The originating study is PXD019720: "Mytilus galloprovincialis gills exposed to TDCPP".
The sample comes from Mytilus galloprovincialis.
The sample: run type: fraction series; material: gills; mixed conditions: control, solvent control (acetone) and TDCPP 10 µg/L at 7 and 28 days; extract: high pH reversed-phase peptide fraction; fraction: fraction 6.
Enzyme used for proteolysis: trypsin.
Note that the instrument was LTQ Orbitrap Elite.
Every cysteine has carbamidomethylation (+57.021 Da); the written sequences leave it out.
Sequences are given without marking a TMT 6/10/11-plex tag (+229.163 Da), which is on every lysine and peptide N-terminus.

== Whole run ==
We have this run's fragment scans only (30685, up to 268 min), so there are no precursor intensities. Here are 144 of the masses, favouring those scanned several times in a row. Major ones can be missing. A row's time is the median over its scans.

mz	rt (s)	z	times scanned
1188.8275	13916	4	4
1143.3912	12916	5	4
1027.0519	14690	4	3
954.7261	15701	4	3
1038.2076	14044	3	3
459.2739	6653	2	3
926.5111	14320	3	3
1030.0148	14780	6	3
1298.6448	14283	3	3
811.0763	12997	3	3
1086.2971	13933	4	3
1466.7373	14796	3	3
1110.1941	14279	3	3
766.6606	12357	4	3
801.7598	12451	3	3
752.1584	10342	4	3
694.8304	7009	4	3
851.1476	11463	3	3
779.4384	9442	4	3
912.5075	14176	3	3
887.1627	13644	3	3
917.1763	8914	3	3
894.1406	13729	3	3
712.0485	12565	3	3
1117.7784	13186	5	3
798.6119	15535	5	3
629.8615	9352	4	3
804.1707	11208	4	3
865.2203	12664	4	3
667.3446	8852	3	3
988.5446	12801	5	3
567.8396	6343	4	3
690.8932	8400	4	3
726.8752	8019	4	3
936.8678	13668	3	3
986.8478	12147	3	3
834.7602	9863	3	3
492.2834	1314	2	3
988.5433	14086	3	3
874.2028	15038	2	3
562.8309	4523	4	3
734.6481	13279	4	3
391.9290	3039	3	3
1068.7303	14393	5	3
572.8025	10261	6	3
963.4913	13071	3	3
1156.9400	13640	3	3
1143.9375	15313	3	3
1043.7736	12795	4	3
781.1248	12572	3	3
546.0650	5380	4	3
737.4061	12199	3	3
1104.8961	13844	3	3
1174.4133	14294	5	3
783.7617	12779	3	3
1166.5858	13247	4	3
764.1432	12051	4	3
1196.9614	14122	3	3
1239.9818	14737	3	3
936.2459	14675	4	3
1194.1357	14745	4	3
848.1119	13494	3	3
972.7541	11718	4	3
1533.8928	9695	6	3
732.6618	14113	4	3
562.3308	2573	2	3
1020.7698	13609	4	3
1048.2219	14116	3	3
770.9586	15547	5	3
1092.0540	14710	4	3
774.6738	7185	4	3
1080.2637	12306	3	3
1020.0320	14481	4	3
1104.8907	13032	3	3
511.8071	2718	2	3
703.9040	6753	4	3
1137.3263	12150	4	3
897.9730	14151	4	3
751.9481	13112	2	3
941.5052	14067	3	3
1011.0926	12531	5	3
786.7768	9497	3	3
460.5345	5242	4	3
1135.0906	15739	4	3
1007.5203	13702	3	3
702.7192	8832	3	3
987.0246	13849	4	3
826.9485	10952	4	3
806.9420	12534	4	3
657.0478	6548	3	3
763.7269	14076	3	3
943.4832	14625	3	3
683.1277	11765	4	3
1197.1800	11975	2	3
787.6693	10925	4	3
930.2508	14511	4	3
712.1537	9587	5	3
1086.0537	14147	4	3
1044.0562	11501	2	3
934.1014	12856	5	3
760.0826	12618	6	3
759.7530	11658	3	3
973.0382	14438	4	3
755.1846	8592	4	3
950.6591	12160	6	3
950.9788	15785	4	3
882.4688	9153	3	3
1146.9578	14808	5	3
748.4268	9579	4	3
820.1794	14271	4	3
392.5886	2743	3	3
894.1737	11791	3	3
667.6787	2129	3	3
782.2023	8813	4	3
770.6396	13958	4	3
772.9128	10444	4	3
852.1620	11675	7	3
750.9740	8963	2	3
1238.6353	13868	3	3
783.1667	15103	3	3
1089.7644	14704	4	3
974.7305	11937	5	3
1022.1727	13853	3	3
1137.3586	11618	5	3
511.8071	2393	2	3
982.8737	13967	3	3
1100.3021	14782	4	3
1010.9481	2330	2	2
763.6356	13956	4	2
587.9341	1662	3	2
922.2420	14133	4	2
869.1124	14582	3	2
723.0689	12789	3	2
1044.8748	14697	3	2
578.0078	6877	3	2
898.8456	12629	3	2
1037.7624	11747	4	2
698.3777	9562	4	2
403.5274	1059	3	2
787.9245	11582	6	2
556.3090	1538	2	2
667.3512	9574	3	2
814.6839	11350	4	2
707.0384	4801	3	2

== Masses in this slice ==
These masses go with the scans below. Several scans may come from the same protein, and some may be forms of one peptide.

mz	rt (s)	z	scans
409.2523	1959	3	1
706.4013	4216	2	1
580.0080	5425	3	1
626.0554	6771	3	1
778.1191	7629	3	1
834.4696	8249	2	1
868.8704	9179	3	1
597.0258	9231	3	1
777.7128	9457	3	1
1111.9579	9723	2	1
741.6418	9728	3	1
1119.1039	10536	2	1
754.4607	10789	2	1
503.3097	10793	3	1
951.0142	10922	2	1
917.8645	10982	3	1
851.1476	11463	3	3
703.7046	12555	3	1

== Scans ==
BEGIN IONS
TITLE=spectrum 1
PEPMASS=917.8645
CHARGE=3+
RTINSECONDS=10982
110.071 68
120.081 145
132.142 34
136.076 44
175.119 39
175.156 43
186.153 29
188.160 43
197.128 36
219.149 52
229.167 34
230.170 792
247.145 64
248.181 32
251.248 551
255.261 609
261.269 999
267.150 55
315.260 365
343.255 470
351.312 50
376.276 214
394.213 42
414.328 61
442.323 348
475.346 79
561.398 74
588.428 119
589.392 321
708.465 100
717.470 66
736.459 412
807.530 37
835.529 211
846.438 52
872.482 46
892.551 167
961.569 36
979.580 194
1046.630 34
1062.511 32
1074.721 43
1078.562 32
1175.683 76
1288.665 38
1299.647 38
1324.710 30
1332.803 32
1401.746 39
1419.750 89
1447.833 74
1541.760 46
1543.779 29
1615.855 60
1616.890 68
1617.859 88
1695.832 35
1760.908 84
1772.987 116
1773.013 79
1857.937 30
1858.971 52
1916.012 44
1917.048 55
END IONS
Candidate peptides:
* IVFFVGSPVEDEEKELVK	99%
Protein: 26S proteasome non-ATPase regulatory subunit 4 (MGAL_10B053420, A0A8B6FUD2)
Assigned peaks: imm(F) 120.081; PV internal 197.128; VF-CO internal 219.149; cleaved tag 230.170; VF internal 247.145; a1 315.260; b1 343.255; y1 376.276; VFF internal 394.213; a2 414.328; b2 442.323; y2 475.346; a3 561.398; y3 588.428; b3 589.392; a4 708.465; y4 717.470; b4 736.459; a5 807.530; b5 835.529; b6 892.551; b7-H2O 961.569; b7 979.580; y5 1074.721; b9 1175.683; y7 1332.803; b11-H2O 1401.746; b11 1419.750; y8 1447.833; y11 1773.013; y13 1917.048

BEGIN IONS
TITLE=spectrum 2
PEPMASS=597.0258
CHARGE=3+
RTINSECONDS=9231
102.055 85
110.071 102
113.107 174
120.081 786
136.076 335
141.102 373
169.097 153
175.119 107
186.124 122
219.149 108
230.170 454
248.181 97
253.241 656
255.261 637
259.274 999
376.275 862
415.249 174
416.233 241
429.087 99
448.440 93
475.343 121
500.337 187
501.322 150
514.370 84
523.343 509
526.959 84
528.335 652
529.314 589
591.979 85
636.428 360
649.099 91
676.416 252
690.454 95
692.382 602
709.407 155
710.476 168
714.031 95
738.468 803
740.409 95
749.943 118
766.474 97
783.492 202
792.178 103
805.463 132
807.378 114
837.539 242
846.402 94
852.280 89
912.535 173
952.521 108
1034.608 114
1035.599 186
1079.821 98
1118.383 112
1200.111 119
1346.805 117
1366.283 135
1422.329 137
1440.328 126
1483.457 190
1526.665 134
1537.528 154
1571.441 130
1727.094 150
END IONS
Candidate peptides:
* ANLPIVFESNVK	99%
Protein: Calponin-homology (CH) domain-containing protein (MGAL_10B049291, A0A8B6DES3)
Assigned peaks: imm(E) 102.055; imm(F) 120.081; cleaved tag 230.170; y1 376.275; b2 415.249; y2 475.343; a3 500.337; b3 528.335; y4 676.416; a5 710.476; b5 738.468; y5 805.463; b6 837.539; y6 952.521

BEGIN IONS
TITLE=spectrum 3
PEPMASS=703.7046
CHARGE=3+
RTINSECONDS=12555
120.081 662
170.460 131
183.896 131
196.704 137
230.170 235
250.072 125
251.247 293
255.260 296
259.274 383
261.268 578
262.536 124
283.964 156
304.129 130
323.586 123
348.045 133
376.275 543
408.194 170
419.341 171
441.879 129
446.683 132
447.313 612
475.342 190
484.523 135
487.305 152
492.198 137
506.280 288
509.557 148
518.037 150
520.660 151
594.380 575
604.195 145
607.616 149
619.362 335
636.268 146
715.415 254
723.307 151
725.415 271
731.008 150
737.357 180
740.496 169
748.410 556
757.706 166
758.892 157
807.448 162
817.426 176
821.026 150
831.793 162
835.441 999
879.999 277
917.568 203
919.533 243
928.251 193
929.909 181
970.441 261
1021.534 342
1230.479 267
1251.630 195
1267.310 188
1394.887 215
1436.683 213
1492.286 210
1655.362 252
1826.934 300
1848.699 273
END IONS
Candidate peptides:
* EFLESVSFSEMFAK	99%
Protein: Calcium kinase dependent protein (AM593_00228, A0A3R5UB71)
Assigned peaks: imm(F) 120.081; cleaved tag 230.170; y1 376.275; y2 447.313; b2 506.280; y3 594.380; b3 619.362; y4 725.415; y11-NH3²⁺ 737.357; b4 748.410; a5 807.448; b5-H2O 817.426; b5 835.441; b7 1021.534

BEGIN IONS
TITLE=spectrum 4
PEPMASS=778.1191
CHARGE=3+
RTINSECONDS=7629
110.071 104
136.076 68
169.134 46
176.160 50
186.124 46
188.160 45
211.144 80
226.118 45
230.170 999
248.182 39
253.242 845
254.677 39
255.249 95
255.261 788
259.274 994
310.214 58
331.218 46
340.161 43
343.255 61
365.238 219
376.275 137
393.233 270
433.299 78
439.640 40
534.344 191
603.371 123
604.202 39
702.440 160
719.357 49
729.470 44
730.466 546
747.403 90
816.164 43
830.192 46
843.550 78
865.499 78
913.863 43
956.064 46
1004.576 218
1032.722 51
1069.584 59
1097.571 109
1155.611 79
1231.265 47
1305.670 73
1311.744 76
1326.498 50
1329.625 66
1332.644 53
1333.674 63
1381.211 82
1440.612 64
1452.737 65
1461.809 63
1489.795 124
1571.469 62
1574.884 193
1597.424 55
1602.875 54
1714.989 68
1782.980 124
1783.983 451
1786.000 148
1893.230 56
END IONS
Candidate peptides:
* YPLVYRPQNEIPVTGK	99%
Protein: Calponin-homology (CH) domain-containing protein (MGAL_10B049291, A0A8B6DES3)
Assigned peaks: imm(Y) 136.076; cleaved tag 230.170; PLV internal 310.214; PQN internal 340.161; a1 365.238; y1 376.275; b1 393.233; y2 433.299; y3 534.344; b3 603.371; b4 702.440; y5 730.466; y6 843.550; b5 865.499; b6-NH3 1004.576; y10 1311.744; a10 1461.809; b10 1489.795; a11 1574.884; b11 1602.875

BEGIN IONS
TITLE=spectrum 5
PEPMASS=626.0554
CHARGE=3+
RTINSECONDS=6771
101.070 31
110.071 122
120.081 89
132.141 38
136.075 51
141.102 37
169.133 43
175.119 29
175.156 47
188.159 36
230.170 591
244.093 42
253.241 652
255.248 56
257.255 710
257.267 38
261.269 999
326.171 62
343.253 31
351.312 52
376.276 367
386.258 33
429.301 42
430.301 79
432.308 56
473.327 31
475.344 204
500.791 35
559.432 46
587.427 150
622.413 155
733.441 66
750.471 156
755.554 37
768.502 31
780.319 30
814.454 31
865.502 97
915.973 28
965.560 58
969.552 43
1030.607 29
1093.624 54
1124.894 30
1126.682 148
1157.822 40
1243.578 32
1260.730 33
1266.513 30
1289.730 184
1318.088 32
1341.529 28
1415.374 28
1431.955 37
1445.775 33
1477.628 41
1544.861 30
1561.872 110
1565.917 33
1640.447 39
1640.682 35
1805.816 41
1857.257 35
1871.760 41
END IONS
Candidate peptides:
* KPVEVDQFVK	99%
Protein: Double-stranded RNA-specific adenosine deaminase (MGAL_10B073666, A0A8B6FM14)
Assigned peaks: imm(Q) 101.070; imm(F) 120.081; cleaved tag 230.170; PVE internal 326.171; y1 376.276; y2 475.344; a1 559.432; b1 587.427; y3 622.413; y4-NH3 733.441; y4 750.471; a3 755.554; y5 865.502; b6 1126.682; y9 1289.730

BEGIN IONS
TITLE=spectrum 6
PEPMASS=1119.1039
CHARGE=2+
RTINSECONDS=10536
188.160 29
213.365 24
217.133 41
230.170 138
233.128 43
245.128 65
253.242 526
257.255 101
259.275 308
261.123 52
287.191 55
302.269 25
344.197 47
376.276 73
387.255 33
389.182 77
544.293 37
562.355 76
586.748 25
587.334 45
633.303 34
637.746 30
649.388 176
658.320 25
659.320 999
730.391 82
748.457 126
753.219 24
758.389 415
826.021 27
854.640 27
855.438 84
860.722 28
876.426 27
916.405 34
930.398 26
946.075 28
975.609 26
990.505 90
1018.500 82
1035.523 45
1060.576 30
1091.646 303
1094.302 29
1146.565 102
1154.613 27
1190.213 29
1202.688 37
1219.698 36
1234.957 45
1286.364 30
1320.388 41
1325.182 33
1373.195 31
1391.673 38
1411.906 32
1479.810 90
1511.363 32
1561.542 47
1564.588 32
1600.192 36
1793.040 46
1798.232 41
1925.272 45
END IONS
Candidate peptides:
* GQEDVPYQPFVVSWK	99%
Protein: Secreted protein (MGAL_10B009658, A0A8B6EPU2)
Assigned peaks: PF-CO internal 217.133; cleaved tag 230.170; PY-CO internal 233.128; PF internal 245.128; PY internal 261.123; b1 287.191; PFV internal 344.197; y1 376.276; a2 387.255; PYQ internal 389.182; b3 544.293; y2 562.355; PYQPF internal 633.303; y3 649.388; b4 659.320; a5 730.391; y4 748.457; b5 758.389; b6 855.438; a7 990.505; b7 1018.500; y7 1091.646; b8 1146.565; y8-NH3 1202.688; y8 1219.698; y10 1479.810

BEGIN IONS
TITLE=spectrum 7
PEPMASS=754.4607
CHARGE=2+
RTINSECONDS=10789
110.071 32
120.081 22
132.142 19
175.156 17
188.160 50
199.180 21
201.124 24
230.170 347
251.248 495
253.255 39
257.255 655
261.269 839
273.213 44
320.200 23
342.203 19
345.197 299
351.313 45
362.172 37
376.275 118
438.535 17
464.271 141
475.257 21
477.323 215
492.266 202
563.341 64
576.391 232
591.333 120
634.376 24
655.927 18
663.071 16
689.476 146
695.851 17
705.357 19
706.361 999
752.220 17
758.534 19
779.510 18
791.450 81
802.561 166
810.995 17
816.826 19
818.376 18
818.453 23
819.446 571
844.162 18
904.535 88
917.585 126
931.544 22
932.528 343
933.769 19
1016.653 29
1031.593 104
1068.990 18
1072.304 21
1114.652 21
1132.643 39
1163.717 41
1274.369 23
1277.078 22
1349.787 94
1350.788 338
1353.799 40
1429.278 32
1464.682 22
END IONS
Candidate peptides:
* DFVDLIVTK	99%
Protein: START domain-containing protein (MGAL_10B061317, A0A8B6H4U1)
Assigned peaks: imm(F) 120.081; VT internal 201.124; cleaved tag 230.170; DLI internal 342.203; b1 345.197; FVD internal 362.172; y1 376.275; a2 464.271; FVDL internal 475.257; y2 477.323; b2 492.266; a3 563.341; y3 576.391; b3 591.333; y4 689.476; b4 706.361; a5 791.450; y5 802.561; b5 819.446; a6 904.535; y6 917.585; b6 932.528; y7 1016.653; b7 1031.593; b8 1132.643; y8 1163.717

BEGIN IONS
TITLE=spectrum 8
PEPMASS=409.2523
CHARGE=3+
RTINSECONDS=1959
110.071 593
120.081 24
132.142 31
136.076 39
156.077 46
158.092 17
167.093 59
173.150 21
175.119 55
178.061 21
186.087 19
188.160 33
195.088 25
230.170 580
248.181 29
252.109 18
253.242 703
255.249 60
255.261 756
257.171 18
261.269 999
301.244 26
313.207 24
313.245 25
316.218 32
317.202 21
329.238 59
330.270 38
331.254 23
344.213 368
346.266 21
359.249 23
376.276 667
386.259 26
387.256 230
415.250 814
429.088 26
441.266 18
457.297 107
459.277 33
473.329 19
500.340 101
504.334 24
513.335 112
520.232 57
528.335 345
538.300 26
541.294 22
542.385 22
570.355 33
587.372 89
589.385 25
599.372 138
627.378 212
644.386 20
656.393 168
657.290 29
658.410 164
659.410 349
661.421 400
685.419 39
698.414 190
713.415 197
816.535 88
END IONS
Candidate peptides:
* NAIAGGHK	99%
Protein: Calponin-homology (CH) domain-containing protein (MGAL_10B049291, A0A8B6DES3)
Assigned peaks: imm(H) 110.071; GH-CO internal 167.093; AGG internal 186.087; GH internal 195.088; cleaved tag 230.170; GGH internal 252.109; y2²⁺ 257.171; a1 316.218; b1 344.213; y1-NH3 359.249; y1 376.276; a2 387.256; b2 415.250; a3 500.340; y2 513.335; b3 528.335; y3 570.355; b4 599.372; y4 627.378; b5 656.393; a6 685.419; y5 698.414; b6 713.415

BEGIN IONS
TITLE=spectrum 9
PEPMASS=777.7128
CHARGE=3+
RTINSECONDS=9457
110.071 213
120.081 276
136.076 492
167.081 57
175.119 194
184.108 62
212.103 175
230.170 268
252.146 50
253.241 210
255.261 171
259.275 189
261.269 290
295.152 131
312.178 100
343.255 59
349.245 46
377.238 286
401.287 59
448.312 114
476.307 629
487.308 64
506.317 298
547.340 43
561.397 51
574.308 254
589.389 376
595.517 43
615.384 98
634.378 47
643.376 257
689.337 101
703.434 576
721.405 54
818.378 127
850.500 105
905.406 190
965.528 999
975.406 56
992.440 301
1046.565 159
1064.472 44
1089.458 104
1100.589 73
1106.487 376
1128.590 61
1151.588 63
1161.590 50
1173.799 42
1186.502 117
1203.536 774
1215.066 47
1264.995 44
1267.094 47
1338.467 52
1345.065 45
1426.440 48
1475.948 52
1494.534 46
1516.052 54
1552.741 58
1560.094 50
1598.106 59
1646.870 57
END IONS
Candidate peptides:
* FVINFDYPNSSEDYVHR	99%
Protein: RNA helicase (MGAL_10B000957, A0A8B6EXN2)
Assigned peaks: imm(H) 110.071; imm(F) 120.081; imm(Y) 136.076; y1 175.119; PN-CO internal 184.108; PN internal 212.103; cleaved tag 230.170; y2-NH3 295.152; y2 312.178; a1 349.245; b1 377.238; a2 448.312; b2 476.307; a3 561.397; y4 574.308; b3 589.389; y5 689.337; b4 703.434; y6 818.378; b5 850.500; y7 905.406; b6 965.528; y8-NH3 975.406; y8 992.440; y9-NH3 1089.458; a7 1100.589; y9 1106.487; b7 1128.590; y10-NH3 1186.502; y10 1203.536

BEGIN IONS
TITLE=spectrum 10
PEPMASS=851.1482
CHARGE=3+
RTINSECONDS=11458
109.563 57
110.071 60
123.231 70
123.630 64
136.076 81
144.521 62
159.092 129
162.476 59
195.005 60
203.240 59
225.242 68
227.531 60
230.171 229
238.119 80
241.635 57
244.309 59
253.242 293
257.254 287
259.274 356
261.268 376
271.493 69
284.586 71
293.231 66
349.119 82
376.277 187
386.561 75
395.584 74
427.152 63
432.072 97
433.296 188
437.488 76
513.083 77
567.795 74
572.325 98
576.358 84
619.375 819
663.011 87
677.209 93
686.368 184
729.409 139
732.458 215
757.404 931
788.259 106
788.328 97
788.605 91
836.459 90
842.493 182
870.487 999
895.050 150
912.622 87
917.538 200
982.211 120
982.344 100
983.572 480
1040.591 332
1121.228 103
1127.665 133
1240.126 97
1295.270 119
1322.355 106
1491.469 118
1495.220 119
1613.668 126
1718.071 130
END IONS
Candidate peptides:
* VQDNAIIGPTEGPLGQIWGK	99%
Protein: Cytochrome b561 domain-containing protein (MGAL_10B082362, A0A8B6HJA5)
Assigned peaks: imm(W) 159.092; cleaved tag 230.171; y1 376.277; y2 433.296; b3 572.325; y3 619.375; b4 686.368; a5 729.409; y4 732.458; b5 757.404; a6 842.493; b6 870.487; y6 917.538; b7 983.572; b8 1040.591; y8 1127.665

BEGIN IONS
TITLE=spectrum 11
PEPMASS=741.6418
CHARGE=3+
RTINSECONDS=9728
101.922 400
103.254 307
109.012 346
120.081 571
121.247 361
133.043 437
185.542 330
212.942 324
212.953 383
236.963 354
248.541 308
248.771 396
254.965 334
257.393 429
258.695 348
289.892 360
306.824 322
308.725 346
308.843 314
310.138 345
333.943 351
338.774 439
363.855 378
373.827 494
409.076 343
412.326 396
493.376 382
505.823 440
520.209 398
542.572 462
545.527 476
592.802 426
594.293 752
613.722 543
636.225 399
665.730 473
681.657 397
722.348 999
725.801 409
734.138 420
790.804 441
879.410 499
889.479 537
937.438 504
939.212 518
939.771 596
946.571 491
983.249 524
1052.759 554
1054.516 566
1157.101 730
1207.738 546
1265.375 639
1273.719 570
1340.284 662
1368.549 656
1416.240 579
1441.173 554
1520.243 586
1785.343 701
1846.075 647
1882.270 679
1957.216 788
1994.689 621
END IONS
Candidate peptides:
* GCFQTNCGPNFCCCIV	60%
Protein: Secreted protein (MGAL_10B009658, A0A8B6EPU2), if the peptide is right
Assigned peaks: imm(F) 120.081; imm(C(cam)) 133.043; b3 594.293; b4 722.348; b6 937.438

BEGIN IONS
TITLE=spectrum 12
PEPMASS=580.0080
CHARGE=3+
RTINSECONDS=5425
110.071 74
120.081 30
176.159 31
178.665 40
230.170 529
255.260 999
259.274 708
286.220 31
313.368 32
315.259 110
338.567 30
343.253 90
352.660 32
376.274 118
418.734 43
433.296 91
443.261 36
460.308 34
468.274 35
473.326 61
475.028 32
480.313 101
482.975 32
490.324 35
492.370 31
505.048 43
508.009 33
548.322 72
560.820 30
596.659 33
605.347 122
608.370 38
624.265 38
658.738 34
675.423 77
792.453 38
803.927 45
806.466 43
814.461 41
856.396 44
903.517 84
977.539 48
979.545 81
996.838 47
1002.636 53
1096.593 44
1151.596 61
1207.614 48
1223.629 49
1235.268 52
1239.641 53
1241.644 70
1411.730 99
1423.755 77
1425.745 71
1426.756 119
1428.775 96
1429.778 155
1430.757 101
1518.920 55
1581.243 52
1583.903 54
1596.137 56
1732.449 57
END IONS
Candidate peptides:
* LHQVQPMGEIK	90%
* IFDKNNDGK	5%
More than one peptide fits the precursor and some of the fragments.
Protein: 26S proteasome non-ATPase regulatory subunit 4 (MGAL_10B053420, A0A8B6FUD2)
Assigned peaks, taking the likeliest candidate: imm(H) 110.071; cleaved tag 230.170; a1 315.259; b1 343.253; y1 376.274; y6-H2O²⁺ 443.261; b2 480.313; b3 608.370; y4 675.423; y5 806.466; y6 903.517

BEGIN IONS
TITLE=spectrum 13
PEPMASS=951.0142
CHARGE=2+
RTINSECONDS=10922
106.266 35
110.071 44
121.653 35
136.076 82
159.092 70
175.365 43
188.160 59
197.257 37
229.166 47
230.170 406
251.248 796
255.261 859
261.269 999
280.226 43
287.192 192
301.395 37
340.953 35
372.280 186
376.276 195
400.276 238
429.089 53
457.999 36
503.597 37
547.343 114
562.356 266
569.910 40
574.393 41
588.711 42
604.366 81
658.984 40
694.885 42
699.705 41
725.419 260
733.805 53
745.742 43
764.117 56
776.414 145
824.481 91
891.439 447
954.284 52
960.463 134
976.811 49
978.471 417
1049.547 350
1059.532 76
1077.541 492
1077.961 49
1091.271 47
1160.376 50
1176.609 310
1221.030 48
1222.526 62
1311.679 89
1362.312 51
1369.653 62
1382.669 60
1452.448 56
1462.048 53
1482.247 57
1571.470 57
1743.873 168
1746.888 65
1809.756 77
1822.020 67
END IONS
Candidate peptides:
* GLFGGDDSVVYWK	99%
Protein: Calponin-homology (CH) domain-containing protein (MGAL_10B049291, A0A8B6DES3)
Assigned peaks: imm(Y) 136.076; imm(W) 159.092; cleaved tag 230.170; b1 287.192; a2 372.280; y1 376.276; b2 400.276; b3 547.343; y2 562.356; b4 604.366; y3 725.419; b6 776.414; y4 824.481; b7 891.439; b8-H2O 960.463; b8 978.471; a9 1049.547; b9-H2O 1059.532; b9 1077.541; b10 1176.609

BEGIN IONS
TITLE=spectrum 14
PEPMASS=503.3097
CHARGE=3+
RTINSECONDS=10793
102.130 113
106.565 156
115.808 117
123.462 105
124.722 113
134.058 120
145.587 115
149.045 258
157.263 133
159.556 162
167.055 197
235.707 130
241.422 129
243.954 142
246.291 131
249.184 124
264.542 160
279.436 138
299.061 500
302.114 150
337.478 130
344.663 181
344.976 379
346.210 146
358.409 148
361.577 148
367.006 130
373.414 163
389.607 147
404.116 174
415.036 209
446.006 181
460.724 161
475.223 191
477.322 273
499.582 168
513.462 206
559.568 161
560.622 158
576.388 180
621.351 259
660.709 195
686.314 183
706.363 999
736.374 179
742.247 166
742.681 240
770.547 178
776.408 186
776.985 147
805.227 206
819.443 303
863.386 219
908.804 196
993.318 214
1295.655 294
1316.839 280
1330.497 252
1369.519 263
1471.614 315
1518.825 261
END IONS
Same neutral mass as scan 7, in a different charge state and at about the same time. Recurring here: scan 7's b4, b5, y2 and y3.
Candidate peptides:
* DFVDLIVTK	90%
Protein: START domain-containing protein (MGAL_10B061317, A0A8B6H4U1)
Assigned peaks: y2 477.322; y3 576.388; b4 706.363; b5 819.443

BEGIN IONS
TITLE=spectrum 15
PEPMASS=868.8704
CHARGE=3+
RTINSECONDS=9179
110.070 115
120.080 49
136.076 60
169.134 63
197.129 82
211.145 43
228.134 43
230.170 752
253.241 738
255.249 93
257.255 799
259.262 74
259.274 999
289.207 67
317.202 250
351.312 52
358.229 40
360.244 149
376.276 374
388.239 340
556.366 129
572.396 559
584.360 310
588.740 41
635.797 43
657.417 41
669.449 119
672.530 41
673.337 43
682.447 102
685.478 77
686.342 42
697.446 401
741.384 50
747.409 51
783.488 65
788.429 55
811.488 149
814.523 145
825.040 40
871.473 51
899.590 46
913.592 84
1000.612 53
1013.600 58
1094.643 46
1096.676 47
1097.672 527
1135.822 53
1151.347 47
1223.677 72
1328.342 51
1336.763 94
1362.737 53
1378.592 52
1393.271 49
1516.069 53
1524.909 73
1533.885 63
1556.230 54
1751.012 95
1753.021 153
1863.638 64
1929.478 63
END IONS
Candidate peptides:
* SAPVLPGGLKEPSVELPVK	99%
Protein: Calponin-homology (CH) domain-containing protein (MGAL_10B049291, A0A8B6DES3)
Assigned peaks: GGL internal 228.134; cleaved tag 230.170; a1 289.207; b1 317.202; a2 360.244; y1 376.276; b2 388.239; a4 556.366; y3 572.396; b4 584.360; GLKE internal 657.417; a5 669.449; PGGLK internal 682.447; y4 685.478; b5 697.446; y10-H2O²⁺ 783.488; PGGLKE internal 811.488; y5 814.523; y6 913.592; y8 1097.672

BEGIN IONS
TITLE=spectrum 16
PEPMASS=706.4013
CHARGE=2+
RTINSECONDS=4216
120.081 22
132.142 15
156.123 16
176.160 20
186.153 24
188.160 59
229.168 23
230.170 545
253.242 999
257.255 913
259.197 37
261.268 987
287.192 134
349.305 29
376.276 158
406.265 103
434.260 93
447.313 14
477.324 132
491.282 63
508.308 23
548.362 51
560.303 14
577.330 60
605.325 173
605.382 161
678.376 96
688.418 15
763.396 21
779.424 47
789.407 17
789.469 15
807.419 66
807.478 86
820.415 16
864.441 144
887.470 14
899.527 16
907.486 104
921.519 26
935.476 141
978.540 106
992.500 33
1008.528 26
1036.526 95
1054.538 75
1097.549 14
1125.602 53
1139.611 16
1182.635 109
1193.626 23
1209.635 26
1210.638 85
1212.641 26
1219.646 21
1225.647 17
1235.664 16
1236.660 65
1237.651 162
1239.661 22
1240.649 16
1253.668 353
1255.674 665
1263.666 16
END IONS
Candidate peptides:
* GFGNTTGATK	99%
Protein: RNA helicase (MGAL_10B000957, A0A8B6EXN2)
Assigned peaks: imm(F) 120.081; cleaved tag 230.170; a1 259.197; b1 287.192; y1 376.276; a2 406.265; b2 434.260; y2 477.324; b3 491.282; y3 548.362; a4 577.330; b4 605.325; y4 605.382; y5-H2O 688.418; a6 779.424; b6-H2O 789.407; y6-H2O 789.469; b6 807.419; y6 807.478; b7 864.441; a8 907.486; y7 921.519; b8 935.476; y8 978.540; a9 1008.528; b9 1036.526; y9 1125.602

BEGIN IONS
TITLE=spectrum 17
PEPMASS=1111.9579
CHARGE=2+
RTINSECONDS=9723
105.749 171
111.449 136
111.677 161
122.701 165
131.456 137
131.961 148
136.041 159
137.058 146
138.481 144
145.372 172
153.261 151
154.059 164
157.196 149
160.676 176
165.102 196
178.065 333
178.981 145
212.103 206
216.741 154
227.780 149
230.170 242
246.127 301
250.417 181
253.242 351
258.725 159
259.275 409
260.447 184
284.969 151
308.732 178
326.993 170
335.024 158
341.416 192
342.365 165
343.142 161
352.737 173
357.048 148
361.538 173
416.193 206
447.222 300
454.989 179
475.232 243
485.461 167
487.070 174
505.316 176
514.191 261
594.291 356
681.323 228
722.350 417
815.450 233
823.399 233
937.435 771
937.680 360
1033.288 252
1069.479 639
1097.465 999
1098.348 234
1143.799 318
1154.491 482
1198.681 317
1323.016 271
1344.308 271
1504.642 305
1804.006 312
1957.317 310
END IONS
Candidate peptides:
* GCFQTNCGPNFCCCIV	90%
Protein: Secreted protein (MGAL_10B009658, A0A8B6EPU2)
Assigned peaks: cleaved tag 230.170; GPNF internal 416.193; b2 447.222; b3 594.291; b4 722.350; b5 823.399; b6 937.435; a7 1069.479; b7 1097.465; b8 1154.491

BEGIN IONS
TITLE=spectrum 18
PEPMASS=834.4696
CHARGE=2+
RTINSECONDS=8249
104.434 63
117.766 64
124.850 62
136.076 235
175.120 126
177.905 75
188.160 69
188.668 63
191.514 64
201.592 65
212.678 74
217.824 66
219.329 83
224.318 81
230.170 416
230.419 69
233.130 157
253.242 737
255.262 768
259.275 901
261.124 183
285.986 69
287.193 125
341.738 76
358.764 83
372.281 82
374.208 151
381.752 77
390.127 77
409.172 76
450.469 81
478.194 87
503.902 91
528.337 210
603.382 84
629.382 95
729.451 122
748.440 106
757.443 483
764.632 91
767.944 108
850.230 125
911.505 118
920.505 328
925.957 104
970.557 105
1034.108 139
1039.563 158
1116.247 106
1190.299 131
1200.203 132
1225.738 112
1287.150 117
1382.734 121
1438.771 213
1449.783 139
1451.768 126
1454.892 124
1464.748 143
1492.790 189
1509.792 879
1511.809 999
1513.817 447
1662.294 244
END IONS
Candidate peptides:
* GLQTQYPYLLSR	99%
Protein: (S)-3-amino-2-methylpropionate transaminase (MGAL_10B036680, A0A8B6DME3)
Assigned peaks: imm(Y) 136.076; y1 175.120; cleaved tag 230.170; b1 287.193; a2 372.281; b3 528.337; b4 629.382; a5 729.451; y6 748.440; b5 757.443; y7 911.505; b6 920.505; y8 1039.563

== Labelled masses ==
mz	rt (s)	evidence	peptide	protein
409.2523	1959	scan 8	NAIAGGHK	Calponin-homology (CH) domain-containing protein (A0A8B6DES3)
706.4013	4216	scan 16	GFGNTTGATK	RNA helicase (A0A8B6EXN2)
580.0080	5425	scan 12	LHQVQPMGEIK	26S proteasome non-ATPase regulatory subunit 4 (A0A8B6FUD2)
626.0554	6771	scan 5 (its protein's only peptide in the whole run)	KPVEVDQFVK	Double-stranded RNA-specific adenosine deaminase (A0A8B6FM14) (rests on one peptide)
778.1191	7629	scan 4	YPLVYRPQNEIPVTGK	Calponin-homology (CH) domain-containing protein (A0A8B6DES3)
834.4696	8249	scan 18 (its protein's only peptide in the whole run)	GLQTQYPYLLSR	(S)-3-amino-2-methylpropionate transaminase (A0A8B6DME3) (rests on one peptide)
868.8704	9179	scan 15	SAPVLPGGLKEPSVELPVK	Calponin-homology (CH) domain-containing protein (A0A8B6DES3)
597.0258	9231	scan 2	ANLPIVFESNVK	Calponin-homology (CH) domain-containing protein (A0A8B6DES3)
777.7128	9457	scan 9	FVINFDYPNSSEDYVHR	RNA helicase (A0A8B6EXN2)
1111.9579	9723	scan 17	GCFQTNCGPNFCCCIV	Secreted protein (A0A8B6EPU2)
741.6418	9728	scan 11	GCFQTNCGPNFCCCIV (uncertain)	Secreted protein (A0A8B6EPU2), if the peptide is right
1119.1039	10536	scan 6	GQEDVPYQPFVVSWK	Secreted protein (A0A8B6EPU2)
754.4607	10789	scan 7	DFVDLIVTK	START domain-containing protein (A0A8B6H4U1)
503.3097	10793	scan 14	DFVDLIVTK	START domain-containing protein (A0A8B6H4U1)
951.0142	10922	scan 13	GLFGGDDSVVYWK	Calponin-homology (CH) domain-containing protein (A0A8B6DES3)
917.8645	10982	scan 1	IVFFVGSPVEDEEKELVK	26S proteasome non-ATPase regulatory subunit 4 (A0A8B6FUD2)
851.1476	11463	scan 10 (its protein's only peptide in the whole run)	VQDNAIIGPTEGPLGQIWGK	Cytochrome b561 domain-containing protein (A0A8B6HJA5) (rests on one peptide)
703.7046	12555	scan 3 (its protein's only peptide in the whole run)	EFLESVSFSEMFAK	Calcium kinase dependent protein (A0A3R5UB71) (rests on one peptide)

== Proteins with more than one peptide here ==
- Scans 1 and 12: 2 peptides of 26S proteasome non-ATPase regulatory subunit 4 (MGAL_10B053420, A0A8B6FUD2). These scans cover residues 74-84 and 108-125 of its 309 residues.
- Scans 2, 4, 8, 13 and 15: 5 peptides of Calponin-homology (CH) domain-containing protein (MGAL_10B049291, A0A8B6DES3). These scans cover residues 530-537, 772-783, 2169-2181, 2290-2308 and 2398-2413 of its 2784 residues.
- Scans 6 and 17: 2 peptides of Secreted protein (MGAL_10B009658, A0A8B6EPU2). These scans cover residues 94-108 and 113-128 of its 128 residues. Scan 11 may belong here too.
- Scans 9 and 16: 2 peptides of RNA helicase (MGAL_10B000957, A0A8B6EXN2). These scans cover residues 458-474 and 610-619 of its 731 residues.